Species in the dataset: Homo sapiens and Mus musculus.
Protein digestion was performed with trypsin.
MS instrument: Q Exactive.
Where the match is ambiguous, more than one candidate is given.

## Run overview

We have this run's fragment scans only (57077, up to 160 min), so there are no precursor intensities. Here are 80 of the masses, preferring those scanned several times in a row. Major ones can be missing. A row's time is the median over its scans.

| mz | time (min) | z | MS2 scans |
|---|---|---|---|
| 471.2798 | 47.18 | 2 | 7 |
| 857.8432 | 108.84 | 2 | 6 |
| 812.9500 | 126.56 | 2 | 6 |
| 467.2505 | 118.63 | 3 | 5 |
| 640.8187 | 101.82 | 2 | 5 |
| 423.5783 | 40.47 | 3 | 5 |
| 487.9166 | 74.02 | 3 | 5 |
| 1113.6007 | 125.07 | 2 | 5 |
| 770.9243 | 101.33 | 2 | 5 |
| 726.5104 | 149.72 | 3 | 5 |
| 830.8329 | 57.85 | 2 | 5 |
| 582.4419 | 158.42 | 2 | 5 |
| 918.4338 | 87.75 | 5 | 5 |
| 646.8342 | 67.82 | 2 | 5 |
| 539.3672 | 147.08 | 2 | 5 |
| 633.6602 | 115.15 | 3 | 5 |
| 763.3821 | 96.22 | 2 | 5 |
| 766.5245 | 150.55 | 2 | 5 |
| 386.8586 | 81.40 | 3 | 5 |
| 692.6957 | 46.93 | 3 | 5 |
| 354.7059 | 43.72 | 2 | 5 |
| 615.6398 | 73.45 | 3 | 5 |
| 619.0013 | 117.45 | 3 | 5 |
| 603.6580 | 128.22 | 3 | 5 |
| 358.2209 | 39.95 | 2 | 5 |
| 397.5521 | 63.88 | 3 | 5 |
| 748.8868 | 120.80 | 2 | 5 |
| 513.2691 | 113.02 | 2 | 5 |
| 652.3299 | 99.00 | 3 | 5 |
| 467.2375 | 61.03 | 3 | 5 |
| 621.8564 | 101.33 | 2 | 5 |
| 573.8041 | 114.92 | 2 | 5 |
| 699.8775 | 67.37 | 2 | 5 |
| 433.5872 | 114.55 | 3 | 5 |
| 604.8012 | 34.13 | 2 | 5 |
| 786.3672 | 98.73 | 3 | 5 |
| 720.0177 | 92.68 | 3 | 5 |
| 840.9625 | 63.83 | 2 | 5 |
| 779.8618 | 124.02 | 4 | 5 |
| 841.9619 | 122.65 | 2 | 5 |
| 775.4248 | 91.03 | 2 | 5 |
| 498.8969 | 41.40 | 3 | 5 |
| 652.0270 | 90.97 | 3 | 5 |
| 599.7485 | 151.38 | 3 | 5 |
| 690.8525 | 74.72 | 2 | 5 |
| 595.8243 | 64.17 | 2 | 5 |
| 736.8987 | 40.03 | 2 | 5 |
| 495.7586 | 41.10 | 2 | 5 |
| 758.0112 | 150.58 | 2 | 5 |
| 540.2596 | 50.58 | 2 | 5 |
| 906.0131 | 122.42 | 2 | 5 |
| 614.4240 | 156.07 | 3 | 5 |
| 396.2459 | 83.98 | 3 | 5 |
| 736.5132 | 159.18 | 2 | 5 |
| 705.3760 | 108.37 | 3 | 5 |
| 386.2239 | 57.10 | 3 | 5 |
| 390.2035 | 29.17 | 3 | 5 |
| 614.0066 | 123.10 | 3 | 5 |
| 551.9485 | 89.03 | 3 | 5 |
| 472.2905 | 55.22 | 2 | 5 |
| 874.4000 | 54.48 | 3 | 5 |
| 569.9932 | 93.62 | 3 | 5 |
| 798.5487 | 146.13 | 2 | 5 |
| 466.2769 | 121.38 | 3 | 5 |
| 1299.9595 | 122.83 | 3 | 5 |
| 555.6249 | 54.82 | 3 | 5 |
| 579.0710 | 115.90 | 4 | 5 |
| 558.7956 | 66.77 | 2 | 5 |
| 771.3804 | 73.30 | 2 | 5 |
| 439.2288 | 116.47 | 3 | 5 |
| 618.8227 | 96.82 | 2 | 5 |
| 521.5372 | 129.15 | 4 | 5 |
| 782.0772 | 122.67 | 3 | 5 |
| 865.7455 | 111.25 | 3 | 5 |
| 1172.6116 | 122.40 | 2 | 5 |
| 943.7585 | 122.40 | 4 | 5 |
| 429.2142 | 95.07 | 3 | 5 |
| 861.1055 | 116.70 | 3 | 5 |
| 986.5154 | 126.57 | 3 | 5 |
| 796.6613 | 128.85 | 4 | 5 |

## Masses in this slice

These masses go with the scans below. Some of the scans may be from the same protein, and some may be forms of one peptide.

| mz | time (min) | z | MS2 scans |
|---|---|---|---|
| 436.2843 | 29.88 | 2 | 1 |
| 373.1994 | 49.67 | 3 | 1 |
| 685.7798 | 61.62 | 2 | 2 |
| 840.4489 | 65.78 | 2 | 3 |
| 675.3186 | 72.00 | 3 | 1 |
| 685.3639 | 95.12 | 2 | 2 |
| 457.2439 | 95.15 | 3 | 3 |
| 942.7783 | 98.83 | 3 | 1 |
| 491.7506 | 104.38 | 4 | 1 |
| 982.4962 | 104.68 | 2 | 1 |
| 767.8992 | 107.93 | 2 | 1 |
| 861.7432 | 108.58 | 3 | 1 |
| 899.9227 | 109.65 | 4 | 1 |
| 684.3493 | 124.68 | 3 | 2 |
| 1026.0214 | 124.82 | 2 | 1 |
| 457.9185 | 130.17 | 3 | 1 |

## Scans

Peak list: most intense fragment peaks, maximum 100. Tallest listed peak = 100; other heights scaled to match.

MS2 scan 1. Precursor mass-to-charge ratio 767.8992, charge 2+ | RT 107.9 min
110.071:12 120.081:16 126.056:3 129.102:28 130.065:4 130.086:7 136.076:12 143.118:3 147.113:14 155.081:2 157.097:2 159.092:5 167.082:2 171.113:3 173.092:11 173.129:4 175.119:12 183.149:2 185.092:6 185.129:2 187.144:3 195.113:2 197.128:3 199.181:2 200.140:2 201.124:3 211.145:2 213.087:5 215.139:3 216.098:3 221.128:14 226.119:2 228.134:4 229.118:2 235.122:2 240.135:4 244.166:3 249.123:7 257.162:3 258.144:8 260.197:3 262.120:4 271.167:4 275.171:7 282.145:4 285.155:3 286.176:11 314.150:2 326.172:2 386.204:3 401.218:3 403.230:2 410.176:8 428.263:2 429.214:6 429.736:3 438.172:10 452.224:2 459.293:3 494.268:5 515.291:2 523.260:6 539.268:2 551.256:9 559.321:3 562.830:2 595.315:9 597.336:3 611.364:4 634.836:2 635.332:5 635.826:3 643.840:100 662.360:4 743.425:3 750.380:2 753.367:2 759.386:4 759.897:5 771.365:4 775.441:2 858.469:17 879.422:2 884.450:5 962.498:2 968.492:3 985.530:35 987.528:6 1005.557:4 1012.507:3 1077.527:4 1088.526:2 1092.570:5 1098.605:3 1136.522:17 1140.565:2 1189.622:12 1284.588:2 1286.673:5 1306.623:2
What each peak is: y(1) (147.113); y(2) (275.171); y(3) (403.230); y(8) (858.469); y(8)++ (429.736); y(10) (1092.570); y(11) (1189.622); y(11)++ (595.315); y(12) (1286.673); y(12)++ (643.840); b(2) (249.123); y(1)-H2O (129.102); y(1)-NH3 (130.086); y(2)-H2O (257.162); y(2)-NH3 (258.144); y(3)-NH3 (386.204); y(9)-H2O (987.528); y(9)-H2O++ (494.268); y(12)-H2O++ (634.836); y(12)-NH3++ (635.332); a(2) (221.128); parent-NH3++ (759.386); int. PPS (282.145); int. FPPS (429.214); imm F (120.081)
Candidates, best first:
- TFPPSFPSGTIQQK (prob. 0.99)
From: Synergin gamma (SYNRG, Q9UMZ2)

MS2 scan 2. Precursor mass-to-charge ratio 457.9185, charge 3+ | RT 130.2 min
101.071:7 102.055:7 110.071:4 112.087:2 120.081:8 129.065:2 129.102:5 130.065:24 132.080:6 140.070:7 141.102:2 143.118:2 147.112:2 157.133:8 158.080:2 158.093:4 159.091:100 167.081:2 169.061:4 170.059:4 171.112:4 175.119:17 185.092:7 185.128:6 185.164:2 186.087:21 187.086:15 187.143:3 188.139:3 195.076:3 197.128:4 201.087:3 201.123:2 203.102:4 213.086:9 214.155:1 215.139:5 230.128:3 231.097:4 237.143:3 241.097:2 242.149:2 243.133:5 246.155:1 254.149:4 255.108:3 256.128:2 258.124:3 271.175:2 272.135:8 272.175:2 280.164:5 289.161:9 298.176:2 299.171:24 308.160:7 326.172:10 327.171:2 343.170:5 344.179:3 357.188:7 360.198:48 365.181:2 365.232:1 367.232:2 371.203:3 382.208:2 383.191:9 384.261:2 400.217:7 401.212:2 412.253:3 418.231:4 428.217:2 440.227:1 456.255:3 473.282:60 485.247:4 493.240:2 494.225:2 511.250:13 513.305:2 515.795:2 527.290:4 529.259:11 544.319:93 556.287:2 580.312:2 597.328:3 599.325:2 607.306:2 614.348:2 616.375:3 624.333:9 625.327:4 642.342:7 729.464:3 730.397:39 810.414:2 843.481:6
What each peak is: y(1) (175.119); y(2) (289.161); y(3) (360.198); y(4) (473.282); y(4)++ (237.143); y(5) (544.319); y(6) (730.397); y(7) (843.481); b(2) (231.097); b(3) (344.179); b(5) (529.259); b(6) (642.342); y(1)-NH3 (158.093); y(2)-NH3 (272.135); y(3)-NH3 (343.170); y(4)-NH3 (456.255); y(5)-NH3 (527.290); y(6)-NH3++ (357.188); b(2)-H2O (213.086); b(3)-H2O (326.172); b(4)-H2O (383.191); b(5)-H2O (511.250); b(6)-H2O (624.333); b(7)-H2O (810.414); a(1) (102.055); a(2) (203.102); a(6) (614.348); int. LG-CO (143.118); int. AL-CO (157.133); int. LG (171.112); int. AL (185.128); int. GQ (186.087); int. TL-CO (187.143); int. TL-H2O (197.128); int. QI-CO (214.155); int. TL (215.139); int. WA-CO (230.128); int. QI (242.149); int. WA (258.124); int. LGQ (299.171); int. TLGQ (400.217); int. LGQI (412.253); int. GQIW (485.247); imm Q (101.071); imm R-NH3 (112.087); imm W (159.091)
Candidates, best first:
- ETLGQIWALANR (prob. 0.99)
From: Synergin gamma (SYNRG, Q9UMZ2)

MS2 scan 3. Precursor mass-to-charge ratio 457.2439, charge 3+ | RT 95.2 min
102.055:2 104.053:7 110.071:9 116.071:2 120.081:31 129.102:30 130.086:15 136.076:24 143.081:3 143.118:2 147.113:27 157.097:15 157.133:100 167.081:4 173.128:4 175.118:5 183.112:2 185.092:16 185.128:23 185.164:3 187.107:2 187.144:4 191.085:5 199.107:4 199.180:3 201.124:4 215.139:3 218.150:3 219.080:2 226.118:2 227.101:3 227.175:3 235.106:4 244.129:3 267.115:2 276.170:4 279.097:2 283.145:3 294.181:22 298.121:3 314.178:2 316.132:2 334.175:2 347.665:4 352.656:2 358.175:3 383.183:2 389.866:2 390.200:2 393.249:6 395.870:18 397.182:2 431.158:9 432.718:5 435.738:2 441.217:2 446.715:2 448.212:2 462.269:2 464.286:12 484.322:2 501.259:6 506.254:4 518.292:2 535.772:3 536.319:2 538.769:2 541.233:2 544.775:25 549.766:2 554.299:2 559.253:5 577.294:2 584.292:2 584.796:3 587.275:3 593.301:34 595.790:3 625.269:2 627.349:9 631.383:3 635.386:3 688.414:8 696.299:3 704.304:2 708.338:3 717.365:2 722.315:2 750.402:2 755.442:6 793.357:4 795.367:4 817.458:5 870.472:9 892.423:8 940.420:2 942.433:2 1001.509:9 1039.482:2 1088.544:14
What each peak is: y(1) (147.113); y(2) (294.181); y(3) (393.249); y(4) (464.286); y(5) (627.349); y(5)++ (314.178); y(6) (755.442); y(7) (870.472); y(7)++ (435.738); y(8) (1001.509); y(8)++ (501.259); y(9) (1088.544); y(9)++ (544.775); y(10)++ (593.301); y(10)+++ (395.870); b(2) (185.128); y(1)-H2O (129.102); y(1)-NH3 (130.086); y(2)-H2O (276.170); y(9)-H2O++ (535.772); y(10)-H2O++ (584.292); a(2) (157.133); int. PS-CO (157.097); int. PS-H2O (167.081); int. PS (185.092); int. SM-CO (191.085); int. SM (219.080); int. YA (235.106); int. DK (244.129); int. PSM-H2O (298.121); int. PSM (316.132); int. YAV (334.175); int. PSMD (431.158); int. KYAV (462.269); int. PSMDK (559.253); int. PSMDKY (722.315); imm M (104.053); imm F (120.081); imm Y (136.076); y(10)-H2O++ isotope (584.796)
Candidates, best first:
- ALPSMDKYAVFK (prob. 0.99)
From: Synergin gamma (SYNRG, Q9UMZ2)

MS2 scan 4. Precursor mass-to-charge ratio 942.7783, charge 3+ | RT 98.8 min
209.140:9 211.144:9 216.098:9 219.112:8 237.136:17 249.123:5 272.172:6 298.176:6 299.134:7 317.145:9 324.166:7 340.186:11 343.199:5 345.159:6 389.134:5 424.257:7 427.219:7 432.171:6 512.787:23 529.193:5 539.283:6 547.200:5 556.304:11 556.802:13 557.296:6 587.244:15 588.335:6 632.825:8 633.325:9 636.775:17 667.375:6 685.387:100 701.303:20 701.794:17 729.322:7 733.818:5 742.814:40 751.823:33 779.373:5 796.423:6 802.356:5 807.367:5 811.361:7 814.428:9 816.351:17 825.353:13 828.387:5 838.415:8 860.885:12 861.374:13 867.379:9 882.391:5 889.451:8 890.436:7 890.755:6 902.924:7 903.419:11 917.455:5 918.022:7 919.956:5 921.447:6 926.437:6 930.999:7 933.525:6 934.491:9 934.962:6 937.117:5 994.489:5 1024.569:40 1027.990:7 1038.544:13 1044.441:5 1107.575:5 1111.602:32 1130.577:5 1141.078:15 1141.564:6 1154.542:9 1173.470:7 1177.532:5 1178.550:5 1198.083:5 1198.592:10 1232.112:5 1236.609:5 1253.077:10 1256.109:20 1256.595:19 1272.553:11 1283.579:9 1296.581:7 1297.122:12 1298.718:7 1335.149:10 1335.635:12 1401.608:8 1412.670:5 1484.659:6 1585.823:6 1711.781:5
What each peak is: y(5) (588.335); y(6) (685.387); y(6)++ (343.199); y(7) (814.428); y(9) (1024.569); y(9)++ (512.787); y(10) (1111.602); y(10)++ (556.304); y(22)++ (1198.083); b(3) (216.098); b(4) (317.145); b(5) (432.171); b(6) (547.200); y(6)-H2O (667.375); y(7)-H2O (796.423); y(24)-H2O++ (1297.122); b(4)-H2O (299.134); b(6)-H2O (529.193); int. SPL (298.176); int. PLE (340.186); int. GTDD (389.134); int. PPTK (424.257); int. SPLE (427.219); int. PPTKD (539.283); y(10)++ isotope (556.802); y(22)++ isotope (1198.592)
Candidates, best first:
- SAGTDDGFTDFKTADSVSPLEPPTKDK (prob. 0.90)
From: Synergin gamma (SYNRG, Q9UMZ2)

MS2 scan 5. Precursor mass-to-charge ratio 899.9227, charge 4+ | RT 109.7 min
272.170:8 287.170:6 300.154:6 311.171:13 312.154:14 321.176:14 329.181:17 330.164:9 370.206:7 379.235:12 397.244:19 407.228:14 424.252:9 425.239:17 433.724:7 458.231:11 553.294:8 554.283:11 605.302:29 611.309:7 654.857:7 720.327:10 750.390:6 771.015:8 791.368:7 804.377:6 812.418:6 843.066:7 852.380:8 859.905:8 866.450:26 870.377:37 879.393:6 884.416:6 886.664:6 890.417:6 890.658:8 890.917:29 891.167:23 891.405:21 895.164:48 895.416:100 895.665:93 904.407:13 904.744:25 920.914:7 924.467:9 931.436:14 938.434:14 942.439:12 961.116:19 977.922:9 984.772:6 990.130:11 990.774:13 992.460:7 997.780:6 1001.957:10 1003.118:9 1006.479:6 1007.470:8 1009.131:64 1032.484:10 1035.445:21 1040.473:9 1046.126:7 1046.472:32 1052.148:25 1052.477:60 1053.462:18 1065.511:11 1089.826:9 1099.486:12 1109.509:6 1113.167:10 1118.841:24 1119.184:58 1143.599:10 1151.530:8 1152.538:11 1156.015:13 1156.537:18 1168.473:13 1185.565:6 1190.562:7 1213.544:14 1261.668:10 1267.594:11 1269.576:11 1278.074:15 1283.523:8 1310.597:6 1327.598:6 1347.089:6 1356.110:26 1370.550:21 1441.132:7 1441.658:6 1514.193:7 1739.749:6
What each peak is: y(3) (321.176); y(4) (458.231); y(5) (605.302); y(6) (720.327); y(7) (791.368); y(8) (938.434); y(9) (1053.462); y(10) (1168.473); y(11) (1283.523); y(12) (1370.550); y(16) (1739.749); y(16)++ (870.377); y(17)++ (920.914); y(18)++ (977.922); y(19)++ (1035.445); y(20)++ (1099.486); y(21)++ (1156.015); y(21)+++ (771.015); y(22)++ (1213.544); y(23)++ (1278.074); y(23)+++ (852.380); y(24)++ (1327.598); y(25)++ (1356.110); y(25)+++ (904.407); y(27)++ (1441.132); y(27)+++ (961.116); y(28)+++ (990.130); y(29)+++ (1009.131); y(30)+++ (1052.148); y(31)+++ (1089.826); y(32)+++ (1118.841); y(33)+++ (1156.537); b(3) (329.181); b(29)+++ (997.780); y(25)-H2O++ (1347.089); b(3)-H2O (311.171); b(3)-NH3 (312.154); b(4)-H2O (424.252); b(4)-NH3 (425.239); b(5)-H2O (553.294); b(5)-NH3 (554.283); b(6)-NH3 (611.309); b(10)-H2O (924.467); b(13)-H2O (1267.594); b(16)-H2O++ (812.418); parent-H2O++++ (895.164); parent-NH3++++ (895.416); int. LEG (300.154); int. SLE (330.164); int. PSGK (370.206); parent-NH3++++ isotope (895.665); y(25)+++ isotope (904.744); y(30)+++ isotope (1052.477); y(32)+++ isotope (1119.184)
Candidates, best first:
- QLSLEGSGLGVEDLKDNTPSGKSDDDFADFHSSK via the M+1 peak (prob. 0.99)
From: Synergin gamma (SYNRG, Q9UMZ2)

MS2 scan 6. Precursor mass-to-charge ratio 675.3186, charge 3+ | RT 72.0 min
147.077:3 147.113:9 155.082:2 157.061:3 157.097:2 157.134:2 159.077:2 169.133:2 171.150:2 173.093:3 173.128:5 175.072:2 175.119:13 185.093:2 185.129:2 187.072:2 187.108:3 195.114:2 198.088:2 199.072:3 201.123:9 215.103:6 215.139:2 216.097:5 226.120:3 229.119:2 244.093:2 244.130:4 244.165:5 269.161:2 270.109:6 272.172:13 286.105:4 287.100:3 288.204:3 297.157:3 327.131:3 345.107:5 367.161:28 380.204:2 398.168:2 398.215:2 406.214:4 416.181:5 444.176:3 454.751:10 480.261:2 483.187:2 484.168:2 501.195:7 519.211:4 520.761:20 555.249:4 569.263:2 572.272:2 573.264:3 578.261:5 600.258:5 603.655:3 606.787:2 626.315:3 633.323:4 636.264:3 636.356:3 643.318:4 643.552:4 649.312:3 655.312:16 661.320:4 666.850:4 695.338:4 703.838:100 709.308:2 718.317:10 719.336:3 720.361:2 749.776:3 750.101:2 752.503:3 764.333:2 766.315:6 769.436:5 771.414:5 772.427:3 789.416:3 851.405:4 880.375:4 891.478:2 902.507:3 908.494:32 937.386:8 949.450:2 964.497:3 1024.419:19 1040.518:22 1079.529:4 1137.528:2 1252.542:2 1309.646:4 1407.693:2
What each peak is: y(1) (175.119); y(4) (480.261); y(5) (643.318); y(6) (771.414); y(9) (1040.518); y(9)++ (520.761); y(11)++ (606.787); y(12)++ (655.312); y(13)++ (703.838); b(2) (175.072); y(10)-H2O (1137.528); y(10)-H2O++ (569.263); b(2)-H2O (157.061); b(3)-H2O (286.105); b(5)-H2O (501.195); b(6)-H2O (600.258); b(15)-NH3++ (764.333); a(2) (147.077); int. PGD (270.109); int. GDPG (327.131); int. PPGD (367.161)
Candidates, best first:
- SSENTVPPGDPGDKYSAFR (prob. 0.99)
From: Synergin gamma (SYNRG, Q9UMZ2)

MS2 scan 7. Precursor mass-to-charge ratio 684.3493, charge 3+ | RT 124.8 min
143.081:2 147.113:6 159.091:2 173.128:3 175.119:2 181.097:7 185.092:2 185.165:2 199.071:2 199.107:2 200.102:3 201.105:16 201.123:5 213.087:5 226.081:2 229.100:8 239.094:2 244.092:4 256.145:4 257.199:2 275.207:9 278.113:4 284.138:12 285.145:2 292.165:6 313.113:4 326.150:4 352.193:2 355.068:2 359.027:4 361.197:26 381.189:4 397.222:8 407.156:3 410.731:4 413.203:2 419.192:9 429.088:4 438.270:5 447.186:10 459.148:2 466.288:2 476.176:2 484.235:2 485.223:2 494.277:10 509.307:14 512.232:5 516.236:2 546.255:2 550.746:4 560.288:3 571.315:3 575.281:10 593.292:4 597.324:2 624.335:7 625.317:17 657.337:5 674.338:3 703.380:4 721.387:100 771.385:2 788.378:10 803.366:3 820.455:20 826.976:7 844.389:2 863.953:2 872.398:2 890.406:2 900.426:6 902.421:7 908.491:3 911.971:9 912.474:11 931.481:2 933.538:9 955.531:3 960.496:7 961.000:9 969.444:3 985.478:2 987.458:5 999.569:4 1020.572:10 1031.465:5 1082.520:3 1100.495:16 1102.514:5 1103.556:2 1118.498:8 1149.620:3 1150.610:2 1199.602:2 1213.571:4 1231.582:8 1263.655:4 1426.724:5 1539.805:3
What each peak is: y(1) (147.113); y(2) (275.207); y(3) (438.270); y(4) (509.307); y(5) (624.335); y(6) (721.387); y(6)++ (361.197); y(7) (820.455); y(7)++ (410.731); y(8) (933.538); y(9) (1020.572); y(10) (1149.620); y(11) (1263.655); y(12) (1426.724); y(13) (1539.805); y(15)++ (911.971); y(16)++ (960.496); b(2) (229.100); b(3) (326.150); b(4) (512.232); b(5) (625.317); b(6) (788.378); b(7) (902.421); b(8) (1031.465); b(9) (1118.498); b(10) (1231.582); y(2)-H2O (257.199); y(6)-H2O (703.380); y(6)-H2O++ (352.193); b(9)-H2O (1100.495); b(10)-H2O (1213.571); a(2) (201.105); a(4) (484.235); a(5) (597.324); int. SL-CO (173.128); int. PD-CO (185.092); int. SL (201.123); int. PD (213.087); int. NE-H2O (226.081); int. NE (244.092); int. PW-CO (256.145); int. YN (278.113); int. PW (284.138); int. YK (292.165); int. PPW (381.189); int. PWI (397.222); int. YNE (407.156); int. PDAY (447.186); int. PPWI (494.277); int. PWIY (560.288); int. PDAYK (575.281); int. PPWIY (657.337); int. PPWIYN (771.385); int. PWIYNE (803.366); imm W (159.091); y(15)++ isotope (912.474); y(16)++ isotope (961.000)
Candidates, best first:
- MPPWIYNESLVPDAYKK (prob. 0.99)
From: Synergin gamma (SYNRG, Q9UMZ2)

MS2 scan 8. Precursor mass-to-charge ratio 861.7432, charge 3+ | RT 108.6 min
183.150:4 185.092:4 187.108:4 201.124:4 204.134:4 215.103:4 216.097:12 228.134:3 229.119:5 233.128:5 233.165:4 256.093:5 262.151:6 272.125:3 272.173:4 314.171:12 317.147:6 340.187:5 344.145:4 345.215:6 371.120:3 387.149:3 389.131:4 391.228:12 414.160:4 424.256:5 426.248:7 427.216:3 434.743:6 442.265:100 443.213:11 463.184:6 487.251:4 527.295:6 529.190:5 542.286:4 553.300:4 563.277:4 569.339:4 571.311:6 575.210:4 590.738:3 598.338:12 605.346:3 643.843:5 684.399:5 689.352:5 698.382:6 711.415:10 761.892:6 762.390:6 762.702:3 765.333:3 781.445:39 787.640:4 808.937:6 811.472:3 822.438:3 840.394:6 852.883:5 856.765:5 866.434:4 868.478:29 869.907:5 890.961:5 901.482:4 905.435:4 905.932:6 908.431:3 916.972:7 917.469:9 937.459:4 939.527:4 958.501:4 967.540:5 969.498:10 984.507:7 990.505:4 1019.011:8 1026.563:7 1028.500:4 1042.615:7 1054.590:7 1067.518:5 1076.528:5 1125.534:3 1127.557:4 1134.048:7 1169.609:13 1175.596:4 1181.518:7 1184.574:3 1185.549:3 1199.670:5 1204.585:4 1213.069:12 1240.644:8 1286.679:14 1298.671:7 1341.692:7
Compared with scan 4, the neutral mass is about 243.11 Da lighter. The peaks in common include that scan's b(3) and b(4). Moved by the same mass, divided by the ion's charge: scan 4's y(7) to 571.311 (y(5) here), y(9) to 781.445 (y(7) here), y(9)++ to 391.228 (y(7)++ here), y(10) to 868.478 (y(8) here), y(10)++ to 434.743 (y(8)++ here).
What each peak is: y(3) (345.215); y(4) (442.265); y(5) (571.311); y(6) (684.399); y(7) (781.445); y(7)++ (391.228); y(8) (868.478); y(8)++ (434.743); y(9) (967.540); y(10) (1054.590); y(11) (1169.609); y(12) (1240.644); y(13) (1341.692); y(15)++ (808.937); y(16)++ (866.434); y(17)++ (916.972); y(18)++ (990.505); y(19)++ (1019.011); y(20)++ (1076.528); y(21)++ (1134.048); y(22)++ (1184.574); y(23)++ (1213.069); b(3) (216.097); b(4) (317.147); b(15)++ (765.333); y(4)-H2O (424.256); y(5)-H2O (553.300); y(20)-H2O++ (1067.518); y(21)-NH3++ (1125.534); b(5)-H2O (414.160); b(6)-H2O (529.190); int. SP (185.092); int. SV (187.108); int. PLE (340.187); int. GTDD (389.131); y(17)++ isotope (917.469)
Candidates, best first:
- SAGTDDGFTDFKTADSVSPLEPPTK (prob. 0.99)
From: Synergin gamma (SYNRG, Q9UMZ2)

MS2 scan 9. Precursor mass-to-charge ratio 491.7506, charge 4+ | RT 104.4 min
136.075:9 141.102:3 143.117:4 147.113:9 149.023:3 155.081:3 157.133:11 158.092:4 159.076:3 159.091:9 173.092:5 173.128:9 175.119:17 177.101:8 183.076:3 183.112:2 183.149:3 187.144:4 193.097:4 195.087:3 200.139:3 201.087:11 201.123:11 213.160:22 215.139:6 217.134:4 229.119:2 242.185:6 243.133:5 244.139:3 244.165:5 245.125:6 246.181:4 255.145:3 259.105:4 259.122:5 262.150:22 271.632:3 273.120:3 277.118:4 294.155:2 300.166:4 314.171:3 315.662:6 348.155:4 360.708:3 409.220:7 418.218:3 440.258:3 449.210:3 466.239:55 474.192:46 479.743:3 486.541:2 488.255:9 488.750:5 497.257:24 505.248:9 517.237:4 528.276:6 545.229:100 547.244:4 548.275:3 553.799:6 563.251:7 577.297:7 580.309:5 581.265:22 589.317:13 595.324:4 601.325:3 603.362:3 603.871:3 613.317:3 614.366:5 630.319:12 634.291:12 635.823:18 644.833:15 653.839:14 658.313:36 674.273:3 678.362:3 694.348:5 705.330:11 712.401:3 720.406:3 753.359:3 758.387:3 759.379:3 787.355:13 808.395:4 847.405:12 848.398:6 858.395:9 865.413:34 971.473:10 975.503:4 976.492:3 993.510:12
What each peak is: y(1) (175.119); y(2) (262.150); y(3) (409.220); y(4) (466.239); y(5) (581.265); y(6) (694.348); y(7) (808.395); y(8) (865.413); y(9) (993.510); y(9)++ (497.257); y(10)++ (553.799); y(11)++ (589.317); y(12)++ (653.839); b(2) (244.139); b(4) (474.192); b(5) (545.229); b(5)++ (273.120); b(6) (658.313); b(7) (787.355); b(8) (858.395); b(9) (971.473); b(12)++ (635.823); y(1)-NH3 (158.092); y(2)-NH3 (245.125); y(4)-NH3 (449.210); y(5)-H2O (563.251); y(8)-H2O (847.405); y(9)-H2O (975.503); y(9)-H2O++ (488.255); y(11)-H2O++ (580.309); y(12)-H2O++ (644.833); a(5) (517.237); a(6) (630.319); int. EA-CO (173.092); int. EA-H2O (183.076); int. EA (201.087); int. LD-CO (201.123); int. LE-CO (215.139); int. LD (229.119); int. IK (242.185); int. LE (243.133); int. KGN (300.166); int. ALE (314.171)
Candidates, best first:
- SRDDALEAIKGNLDGFSR (prob. 0.99)
From: Synergin gamma (SYNRG, Q9UMZ2)

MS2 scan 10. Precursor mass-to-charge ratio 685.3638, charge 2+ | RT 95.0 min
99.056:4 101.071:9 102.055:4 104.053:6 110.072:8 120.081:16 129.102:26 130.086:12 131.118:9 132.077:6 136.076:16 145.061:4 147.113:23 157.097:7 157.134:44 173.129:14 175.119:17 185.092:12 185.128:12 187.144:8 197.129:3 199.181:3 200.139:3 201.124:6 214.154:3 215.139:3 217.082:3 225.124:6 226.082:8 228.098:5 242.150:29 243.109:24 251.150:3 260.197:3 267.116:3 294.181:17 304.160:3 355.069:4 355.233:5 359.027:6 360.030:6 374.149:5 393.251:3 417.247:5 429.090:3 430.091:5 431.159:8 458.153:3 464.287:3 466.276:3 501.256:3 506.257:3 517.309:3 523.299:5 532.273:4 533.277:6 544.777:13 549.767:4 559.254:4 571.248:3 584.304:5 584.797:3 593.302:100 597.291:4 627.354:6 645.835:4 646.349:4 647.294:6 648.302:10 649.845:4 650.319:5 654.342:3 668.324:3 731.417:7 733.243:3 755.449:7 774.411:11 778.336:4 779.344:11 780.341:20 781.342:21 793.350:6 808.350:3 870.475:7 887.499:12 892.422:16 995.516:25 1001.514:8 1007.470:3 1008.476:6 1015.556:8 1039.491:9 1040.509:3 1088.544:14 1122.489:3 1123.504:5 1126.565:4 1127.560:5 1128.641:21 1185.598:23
The same neutral mass as scan 3, at another charge and at about the same time. Recurring here: scan 3's y(5), y(6), y(7), y(8), y(8)++, y(9), y(9)++ and y(10)++.
What each peak is: y(1) (147.113); y(2) (294.181); y(3) (393.251); y(4) (464.287); y(5) (627.354); y(6) (755.449); y(7) (870.475); y(8) (1001.514); y(8)++ (501.256); y(9) (1088.544); y(9)++ (544.777); y(10) (1185.598); y(10)++ (593.302); y(11)++ (649.845); b(2) (185.128); y(1)-H2O (129.102); y(1)-NH3 (130.086); y(10)-H2O++ (584.304); a(2) (157.134); int. PSMD (431.159); int. PSMDK (559.254); imm M (104.053); imm F (120.081); imm Y (136.076)
Candidates, best first:
- ALPSMDKYAVFK (prob. 0.99)
From: Synergin gamma (SYNRG, Q9UMZ2)

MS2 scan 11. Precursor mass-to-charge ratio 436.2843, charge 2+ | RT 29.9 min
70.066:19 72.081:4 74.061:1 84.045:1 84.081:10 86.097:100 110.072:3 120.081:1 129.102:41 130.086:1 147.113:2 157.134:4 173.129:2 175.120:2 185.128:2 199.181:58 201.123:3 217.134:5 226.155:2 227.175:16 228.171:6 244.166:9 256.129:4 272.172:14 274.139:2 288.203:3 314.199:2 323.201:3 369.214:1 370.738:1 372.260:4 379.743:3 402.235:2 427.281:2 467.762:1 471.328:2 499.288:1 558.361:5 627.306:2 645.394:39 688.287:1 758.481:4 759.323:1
What each peak is: y(1) (147.113); y(2) (244.166); y(3) (372.260); y(4) (471.328); y(5) (558.361); y(6) (645.394); y(6)++ (323.201); y(7) (758.481); y(7)++ (379.743); b(2) (227.175); y(1)-H2O (129.102); y(1)-NH3 (130.086); y(2)-H2O (226.155); y(6)-H2O++ (314.199); y(7)-H2O++ (370.738); a(2) (199.181); parent-H2O++ (427.281); int. LS-CO (173.129); int. LS (201.123); int. VK (228.171); int. SSV-H2O (256.129); int. SSV (274.139); int. SSVK (402.235); imm P (70.066); imm V (72.081); imm K-NH3 (84.081); imm L/I (86.097)
Candidates, best first:
- LLSSVKPK (prob. 0.99)
From: Synergin gamma (SYNRG, Q9UMZ2)

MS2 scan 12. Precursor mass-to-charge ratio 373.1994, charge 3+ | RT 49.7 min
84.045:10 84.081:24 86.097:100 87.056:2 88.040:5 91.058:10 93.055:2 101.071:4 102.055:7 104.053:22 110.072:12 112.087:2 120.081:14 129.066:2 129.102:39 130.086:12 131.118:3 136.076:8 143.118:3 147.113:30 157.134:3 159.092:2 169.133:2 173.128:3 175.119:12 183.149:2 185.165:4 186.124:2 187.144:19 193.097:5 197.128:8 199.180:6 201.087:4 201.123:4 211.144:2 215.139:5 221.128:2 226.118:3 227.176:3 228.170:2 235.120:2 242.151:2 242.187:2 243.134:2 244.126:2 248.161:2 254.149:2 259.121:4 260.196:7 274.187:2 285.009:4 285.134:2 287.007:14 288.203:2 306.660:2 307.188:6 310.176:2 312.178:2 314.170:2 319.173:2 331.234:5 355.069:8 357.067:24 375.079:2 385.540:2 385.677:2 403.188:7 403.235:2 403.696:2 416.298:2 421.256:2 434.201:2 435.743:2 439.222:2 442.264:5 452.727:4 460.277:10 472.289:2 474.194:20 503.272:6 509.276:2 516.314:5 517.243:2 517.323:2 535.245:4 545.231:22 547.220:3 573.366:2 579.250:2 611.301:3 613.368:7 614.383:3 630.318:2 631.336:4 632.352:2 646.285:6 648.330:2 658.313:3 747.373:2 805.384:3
Relative to scan 9, the neutral mass is about 846.40 Da lighter. The peaks in common include that scan's b(4), b(5) and b(6). Shifted by that mass: scan 9's y(9) to 147.113 (y(1) here).
What each peak is: y(1) (147.113); y(2) (260.196); y(3) (331.234); y(4) (460.277); y(5) (573.366); b(4) (474.194); b(5) (545.231); b(6) (658.313); y(1)-H2O (129.102); y(1)-NH3 (130.086); y(2)-H2O (242.187); y(4)-H2O (442.264); a(6) (630.318); int. ALE (314.170); imm E-H2O (84.045); imm K-NH3 (84.081); imm L/I (86.097); imm D (88.040); imm E (102.055); imm R-NH3 (112.087)
Candidates, best first:
- SRDDALEAIK (prob. 0.99)
From: Synergin gamma (SYNRG, Q9UMZ2)

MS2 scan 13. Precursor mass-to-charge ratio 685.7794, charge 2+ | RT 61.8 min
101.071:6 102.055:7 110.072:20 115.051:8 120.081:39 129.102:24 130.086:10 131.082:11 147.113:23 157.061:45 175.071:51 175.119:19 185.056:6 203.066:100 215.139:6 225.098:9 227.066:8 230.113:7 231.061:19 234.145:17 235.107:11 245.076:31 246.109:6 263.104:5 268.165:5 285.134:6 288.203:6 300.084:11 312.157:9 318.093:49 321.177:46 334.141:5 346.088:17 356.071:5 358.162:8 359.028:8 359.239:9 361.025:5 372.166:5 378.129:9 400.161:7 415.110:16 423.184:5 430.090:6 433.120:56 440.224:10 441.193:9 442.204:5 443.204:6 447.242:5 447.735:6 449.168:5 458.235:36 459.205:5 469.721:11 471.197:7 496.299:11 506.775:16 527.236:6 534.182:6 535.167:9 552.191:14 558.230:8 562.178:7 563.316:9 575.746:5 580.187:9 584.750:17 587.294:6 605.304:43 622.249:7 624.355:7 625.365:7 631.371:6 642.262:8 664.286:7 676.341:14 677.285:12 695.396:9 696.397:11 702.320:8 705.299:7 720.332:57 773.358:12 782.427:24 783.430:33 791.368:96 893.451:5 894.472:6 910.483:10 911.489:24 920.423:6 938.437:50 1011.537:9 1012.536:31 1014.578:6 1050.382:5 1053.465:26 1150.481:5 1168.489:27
What each peak is: y(1) (147.113); y(2) (234.145); y(3) (321.177); y(4) (458.235); y(5) (605.304); y(6) (720.332); y(7) (791.368); y(8) (938.437); y(8)++ (469.721); y(9) (1053.465); y(9)++ (527.236); y(10) (1168.489); y(10)++ (584.750); y(11)++ (642.262); b(2) (203.066); b(3) (318.093); b(4) (433.120); b(5) (580.187); b(9) (1050.382); y(1)-H2O (129.102); y(1)-NH3 (130.086); y(4)-H2O (440.224); y(5)-H2O (587.294); y(6)-H2O (702.320); y(7)-H2O (773.358); y(8)-H2O (920.423); y(10)-H2O (1150.481); y(10)-H2O++ (575.746); b(2)-H2O (185.056); b(3)-H2O (300.084); b(4)-H2O (415.110); b(5)-H2O (562.178); a(2) (175.071); a(5) (552.191); int. HS (225.098); int. DD (231.061); int. DF-CO (235.107); int. DF (263.104); int. FH (285.134); int. DFA (334.141); int. DDD (346.088); int. FHS (372.166); int. DDF (378.129); int. DFH (400.161); int. DDFA (449.168); int. ADFH (471.197); imm H (110.072); imm F (120.081)
Candidates, best first:
- SDDDFADFHSSK (prob. 0.99)
From: Synergin gamma (SYNRG, Q9UMZ2)
Probably co-isolated: EDITQSAQHALR, charge 2, m/z 684.85; its peaks: y(1) (175.119); b(2) (245.076); y(2) (288.203); b(3) (358.162); y(3) (359.239); b(4) (459.205); y(4) (496.299); y(5) (624.355); y(6) (695.396); y(7) (782.427); y(8) (910.483); y(9) (1011.537)

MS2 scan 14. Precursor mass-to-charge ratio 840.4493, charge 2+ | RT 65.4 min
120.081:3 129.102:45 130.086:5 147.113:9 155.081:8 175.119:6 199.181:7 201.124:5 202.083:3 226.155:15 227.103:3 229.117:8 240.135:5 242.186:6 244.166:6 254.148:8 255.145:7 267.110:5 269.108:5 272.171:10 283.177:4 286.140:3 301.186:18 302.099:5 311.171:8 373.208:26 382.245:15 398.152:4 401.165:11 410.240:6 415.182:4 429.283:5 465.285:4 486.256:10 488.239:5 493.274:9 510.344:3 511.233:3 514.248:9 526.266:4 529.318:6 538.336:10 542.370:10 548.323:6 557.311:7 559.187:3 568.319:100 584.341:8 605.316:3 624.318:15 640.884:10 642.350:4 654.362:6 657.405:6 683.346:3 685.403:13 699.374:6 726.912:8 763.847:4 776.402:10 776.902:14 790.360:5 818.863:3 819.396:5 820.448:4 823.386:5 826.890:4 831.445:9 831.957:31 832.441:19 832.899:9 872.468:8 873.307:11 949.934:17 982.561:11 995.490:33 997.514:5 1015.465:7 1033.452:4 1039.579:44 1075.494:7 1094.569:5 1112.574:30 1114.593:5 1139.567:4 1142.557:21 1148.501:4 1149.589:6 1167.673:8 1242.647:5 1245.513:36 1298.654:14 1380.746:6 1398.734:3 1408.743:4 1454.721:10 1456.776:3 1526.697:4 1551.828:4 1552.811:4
What each peak is: y(1) (175.119); y(2) (272.171); y(5) (568.319); y(6) (683.346); y(9) (995.490); y(10) (1142.557); y(12) (1298.654); y(15)++ (776.402); b(2) (226.155); b(3) (283.177); b(4) (382.245); b(6) (538.336); b(7) (685.403); b(11) (1112.574); b(12)++ (605.316); y(2)-NH3 (255.145); b(11)-H2O (1094.569); a(6) (510.344); a(7) (657.405); parent-H2O++ (831.445); int. PGV (254.148); int. PGVG (311.171); int. PGVGV (410.240); int. PGVGVF (557.311); imm F (120.081); y(15)++ isotope (776.902)
Candidates, best first:
- KPGVGVFPSQDPAQPR (prob. 0.99)
From: a variant or close relative of Synergin gamma (SYNRG, Q9UMZ2)

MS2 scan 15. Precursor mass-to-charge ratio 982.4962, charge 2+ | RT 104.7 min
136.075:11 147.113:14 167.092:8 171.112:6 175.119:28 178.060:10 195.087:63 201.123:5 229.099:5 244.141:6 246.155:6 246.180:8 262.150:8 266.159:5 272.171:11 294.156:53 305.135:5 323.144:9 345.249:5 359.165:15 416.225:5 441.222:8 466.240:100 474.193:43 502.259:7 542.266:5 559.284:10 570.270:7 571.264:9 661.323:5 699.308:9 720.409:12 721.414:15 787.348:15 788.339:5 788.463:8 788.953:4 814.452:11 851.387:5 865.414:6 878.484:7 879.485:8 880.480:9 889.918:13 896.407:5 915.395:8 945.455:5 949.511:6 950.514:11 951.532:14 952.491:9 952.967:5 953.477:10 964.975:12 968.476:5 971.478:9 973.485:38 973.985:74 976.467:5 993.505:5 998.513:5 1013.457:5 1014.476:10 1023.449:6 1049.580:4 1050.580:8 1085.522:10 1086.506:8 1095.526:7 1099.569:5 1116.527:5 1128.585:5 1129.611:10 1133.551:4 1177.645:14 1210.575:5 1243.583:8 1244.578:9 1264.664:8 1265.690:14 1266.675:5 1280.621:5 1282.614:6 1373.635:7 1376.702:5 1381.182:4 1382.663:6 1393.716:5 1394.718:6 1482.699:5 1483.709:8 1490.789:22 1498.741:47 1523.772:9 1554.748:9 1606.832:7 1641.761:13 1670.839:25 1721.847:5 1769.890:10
Same neutral mass as scan 9, in a different charge state and at about the same time. The peaks in common include scan 9's b(4), b(7), b(9), y(1), y(2), y(4), y(8) and y(9).
What each peak is: y(1) (175.119); y(2) (262.150); y(4) (466.240); y(8) (865.414); y(9) (993.505); y(11) (1177.645); y(14) (1490.789); b(2) (244.141); b(3) (359.165); b(4) (474.193); b(7) (787.348); b(9) (971.478); b(10) (1099.569); b(14) (1498.741); b(9)-H2O (953.477); parent-H2O++ (973.485); parent-NH3++ (973.985)
Candidates, best first:
- SRDDALEAIKGNLDGFSR (prob. 0.99)
From: Synergin gamma (SYNRG, Q9UMZ2)
Probably co-isolated: GHVFEESQVAGTPMFVVK, charge 2, m/z 981.49; its peaks: y(1) (147.113); b(2) (195.087); y(2) (246.180); b(3) (294.156); y(3) (345.249); b(4) (441.222); b(6) (699.308); y(6) (720.409); y(8) (878.484); y(9) (949.511)

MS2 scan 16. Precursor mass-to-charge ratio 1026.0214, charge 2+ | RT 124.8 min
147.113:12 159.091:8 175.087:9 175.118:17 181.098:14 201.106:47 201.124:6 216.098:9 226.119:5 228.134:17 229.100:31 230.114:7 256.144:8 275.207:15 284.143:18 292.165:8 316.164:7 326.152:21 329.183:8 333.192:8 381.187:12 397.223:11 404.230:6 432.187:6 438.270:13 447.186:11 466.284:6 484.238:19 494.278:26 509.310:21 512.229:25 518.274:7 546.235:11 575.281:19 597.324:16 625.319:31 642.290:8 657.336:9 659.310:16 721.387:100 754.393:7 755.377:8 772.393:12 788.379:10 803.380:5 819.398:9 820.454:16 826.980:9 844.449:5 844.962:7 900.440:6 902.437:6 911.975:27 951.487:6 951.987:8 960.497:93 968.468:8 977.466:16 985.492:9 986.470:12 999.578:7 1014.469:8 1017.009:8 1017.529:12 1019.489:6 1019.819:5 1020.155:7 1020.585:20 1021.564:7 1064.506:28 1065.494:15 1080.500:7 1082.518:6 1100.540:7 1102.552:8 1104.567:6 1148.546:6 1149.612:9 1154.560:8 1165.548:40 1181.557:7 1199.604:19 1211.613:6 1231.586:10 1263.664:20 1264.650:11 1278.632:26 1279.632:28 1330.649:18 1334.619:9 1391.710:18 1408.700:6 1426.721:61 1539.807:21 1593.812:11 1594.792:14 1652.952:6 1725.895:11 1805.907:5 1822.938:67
The same neutral mass as scan 7, in a different charge state and at about the same time. Shared peaks include scan 7's y(6), y(7), y(10), y(11), y(12), y(13), y(15)++ and y(16)++.
What each peak is: y(1) (147.113); y(2) (275.207); y(3) (438.270); y(4) (509.310); y(6) (721.387); y(7) (820.454); y(10) (1149.612); y(11) (1263.664); y(12) (1426.721); y(13) (1539.807); y(14) (1725.895); y(15) (1822.938); y(15)++ (911.975); y(16)++ (960.497); b(2) (229.100); b(3) (326.152); b(4) (512.229); b(5) (625.319); b(6) (788.379); b(10) (1231.586); b(11) (1330.649); y(12)-H2O (1408.700); y(15)-NH3 (1805.907); y(16)-H2O++ (951.487); y(16)-NH3++ (951.987); a(2) (201.106); a(4) (484.238); a(5) (597.324); parent-H2O++ (1017.009); int. SL (201.124); int. YK (292.165); int. PWI (397.223); int. PDAY (447.186); int. PPWI (494.278); int. PDAYK (575.281); int. PPWIY (657.336); imm W (159.091)
Candidates, best first:
- MPPWIYNESLVPDAYKK (prob. 0.99)
From: Synergin gamma (SYNRG, Q9UMZ2)

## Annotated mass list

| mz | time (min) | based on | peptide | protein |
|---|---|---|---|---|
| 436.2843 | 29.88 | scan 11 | LLSSVKPK | SYNRG |
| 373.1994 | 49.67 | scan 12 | SRDDALEAIK | SYNRG |
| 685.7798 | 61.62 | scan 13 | SDDDFADFHSSK | SYNRG |
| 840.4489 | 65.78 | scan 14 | KPGVGVFPSQDPAQPR | a variant or close relative of SYNRG |
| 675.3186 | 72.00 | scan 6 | SSENTVPPGDPGDKYSAFR | SYNRG |
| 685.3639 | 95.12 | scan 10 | ALPSMDKYAVFK | SYNRG |
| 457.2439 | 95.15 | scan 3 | ALPSMDKYAVFK | SYNRG |
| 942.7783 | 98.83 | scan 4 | SAGTDDGFTDFKTADSVSPLEPPTKDK | SYNRG |
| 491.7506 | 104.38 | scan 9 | SRDDALEAIKGNLDGFSR | SYNRG |
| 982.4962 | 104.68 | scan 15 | SRDDALEAIKGNLDGFSR | SYNRG |
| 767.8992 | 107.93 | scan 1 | TFPPSFPSGTIQQK | SYNRG |
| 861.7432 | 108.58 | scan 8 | SAGTDDGFTDFKTADSVSPLEPPTK | SYNRG |
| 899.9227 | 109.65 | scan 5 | QLSLEGSGLGVEDLKDNTPSGKSDDDFADFHSSK via the M+1 peak | SYNRG |
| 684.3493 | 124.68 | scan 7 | MPPWIYNESLVPDAYKK | SYNRG |
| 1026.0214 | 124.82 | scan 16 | MPPWIYNESLVPDAYKK | SYNRG |
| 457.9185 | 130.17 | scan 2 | ETLGQIWALANR | SYNRG |

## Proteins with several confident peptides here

- Scans 1, 2, 3, 4, 5, 6, 7, 8, 9, 10, 11, 12, 13, 14, 15 and 16: 13 peptides of Synergin gamma (SYNRG, Q9UMZ2) or of its close relatives.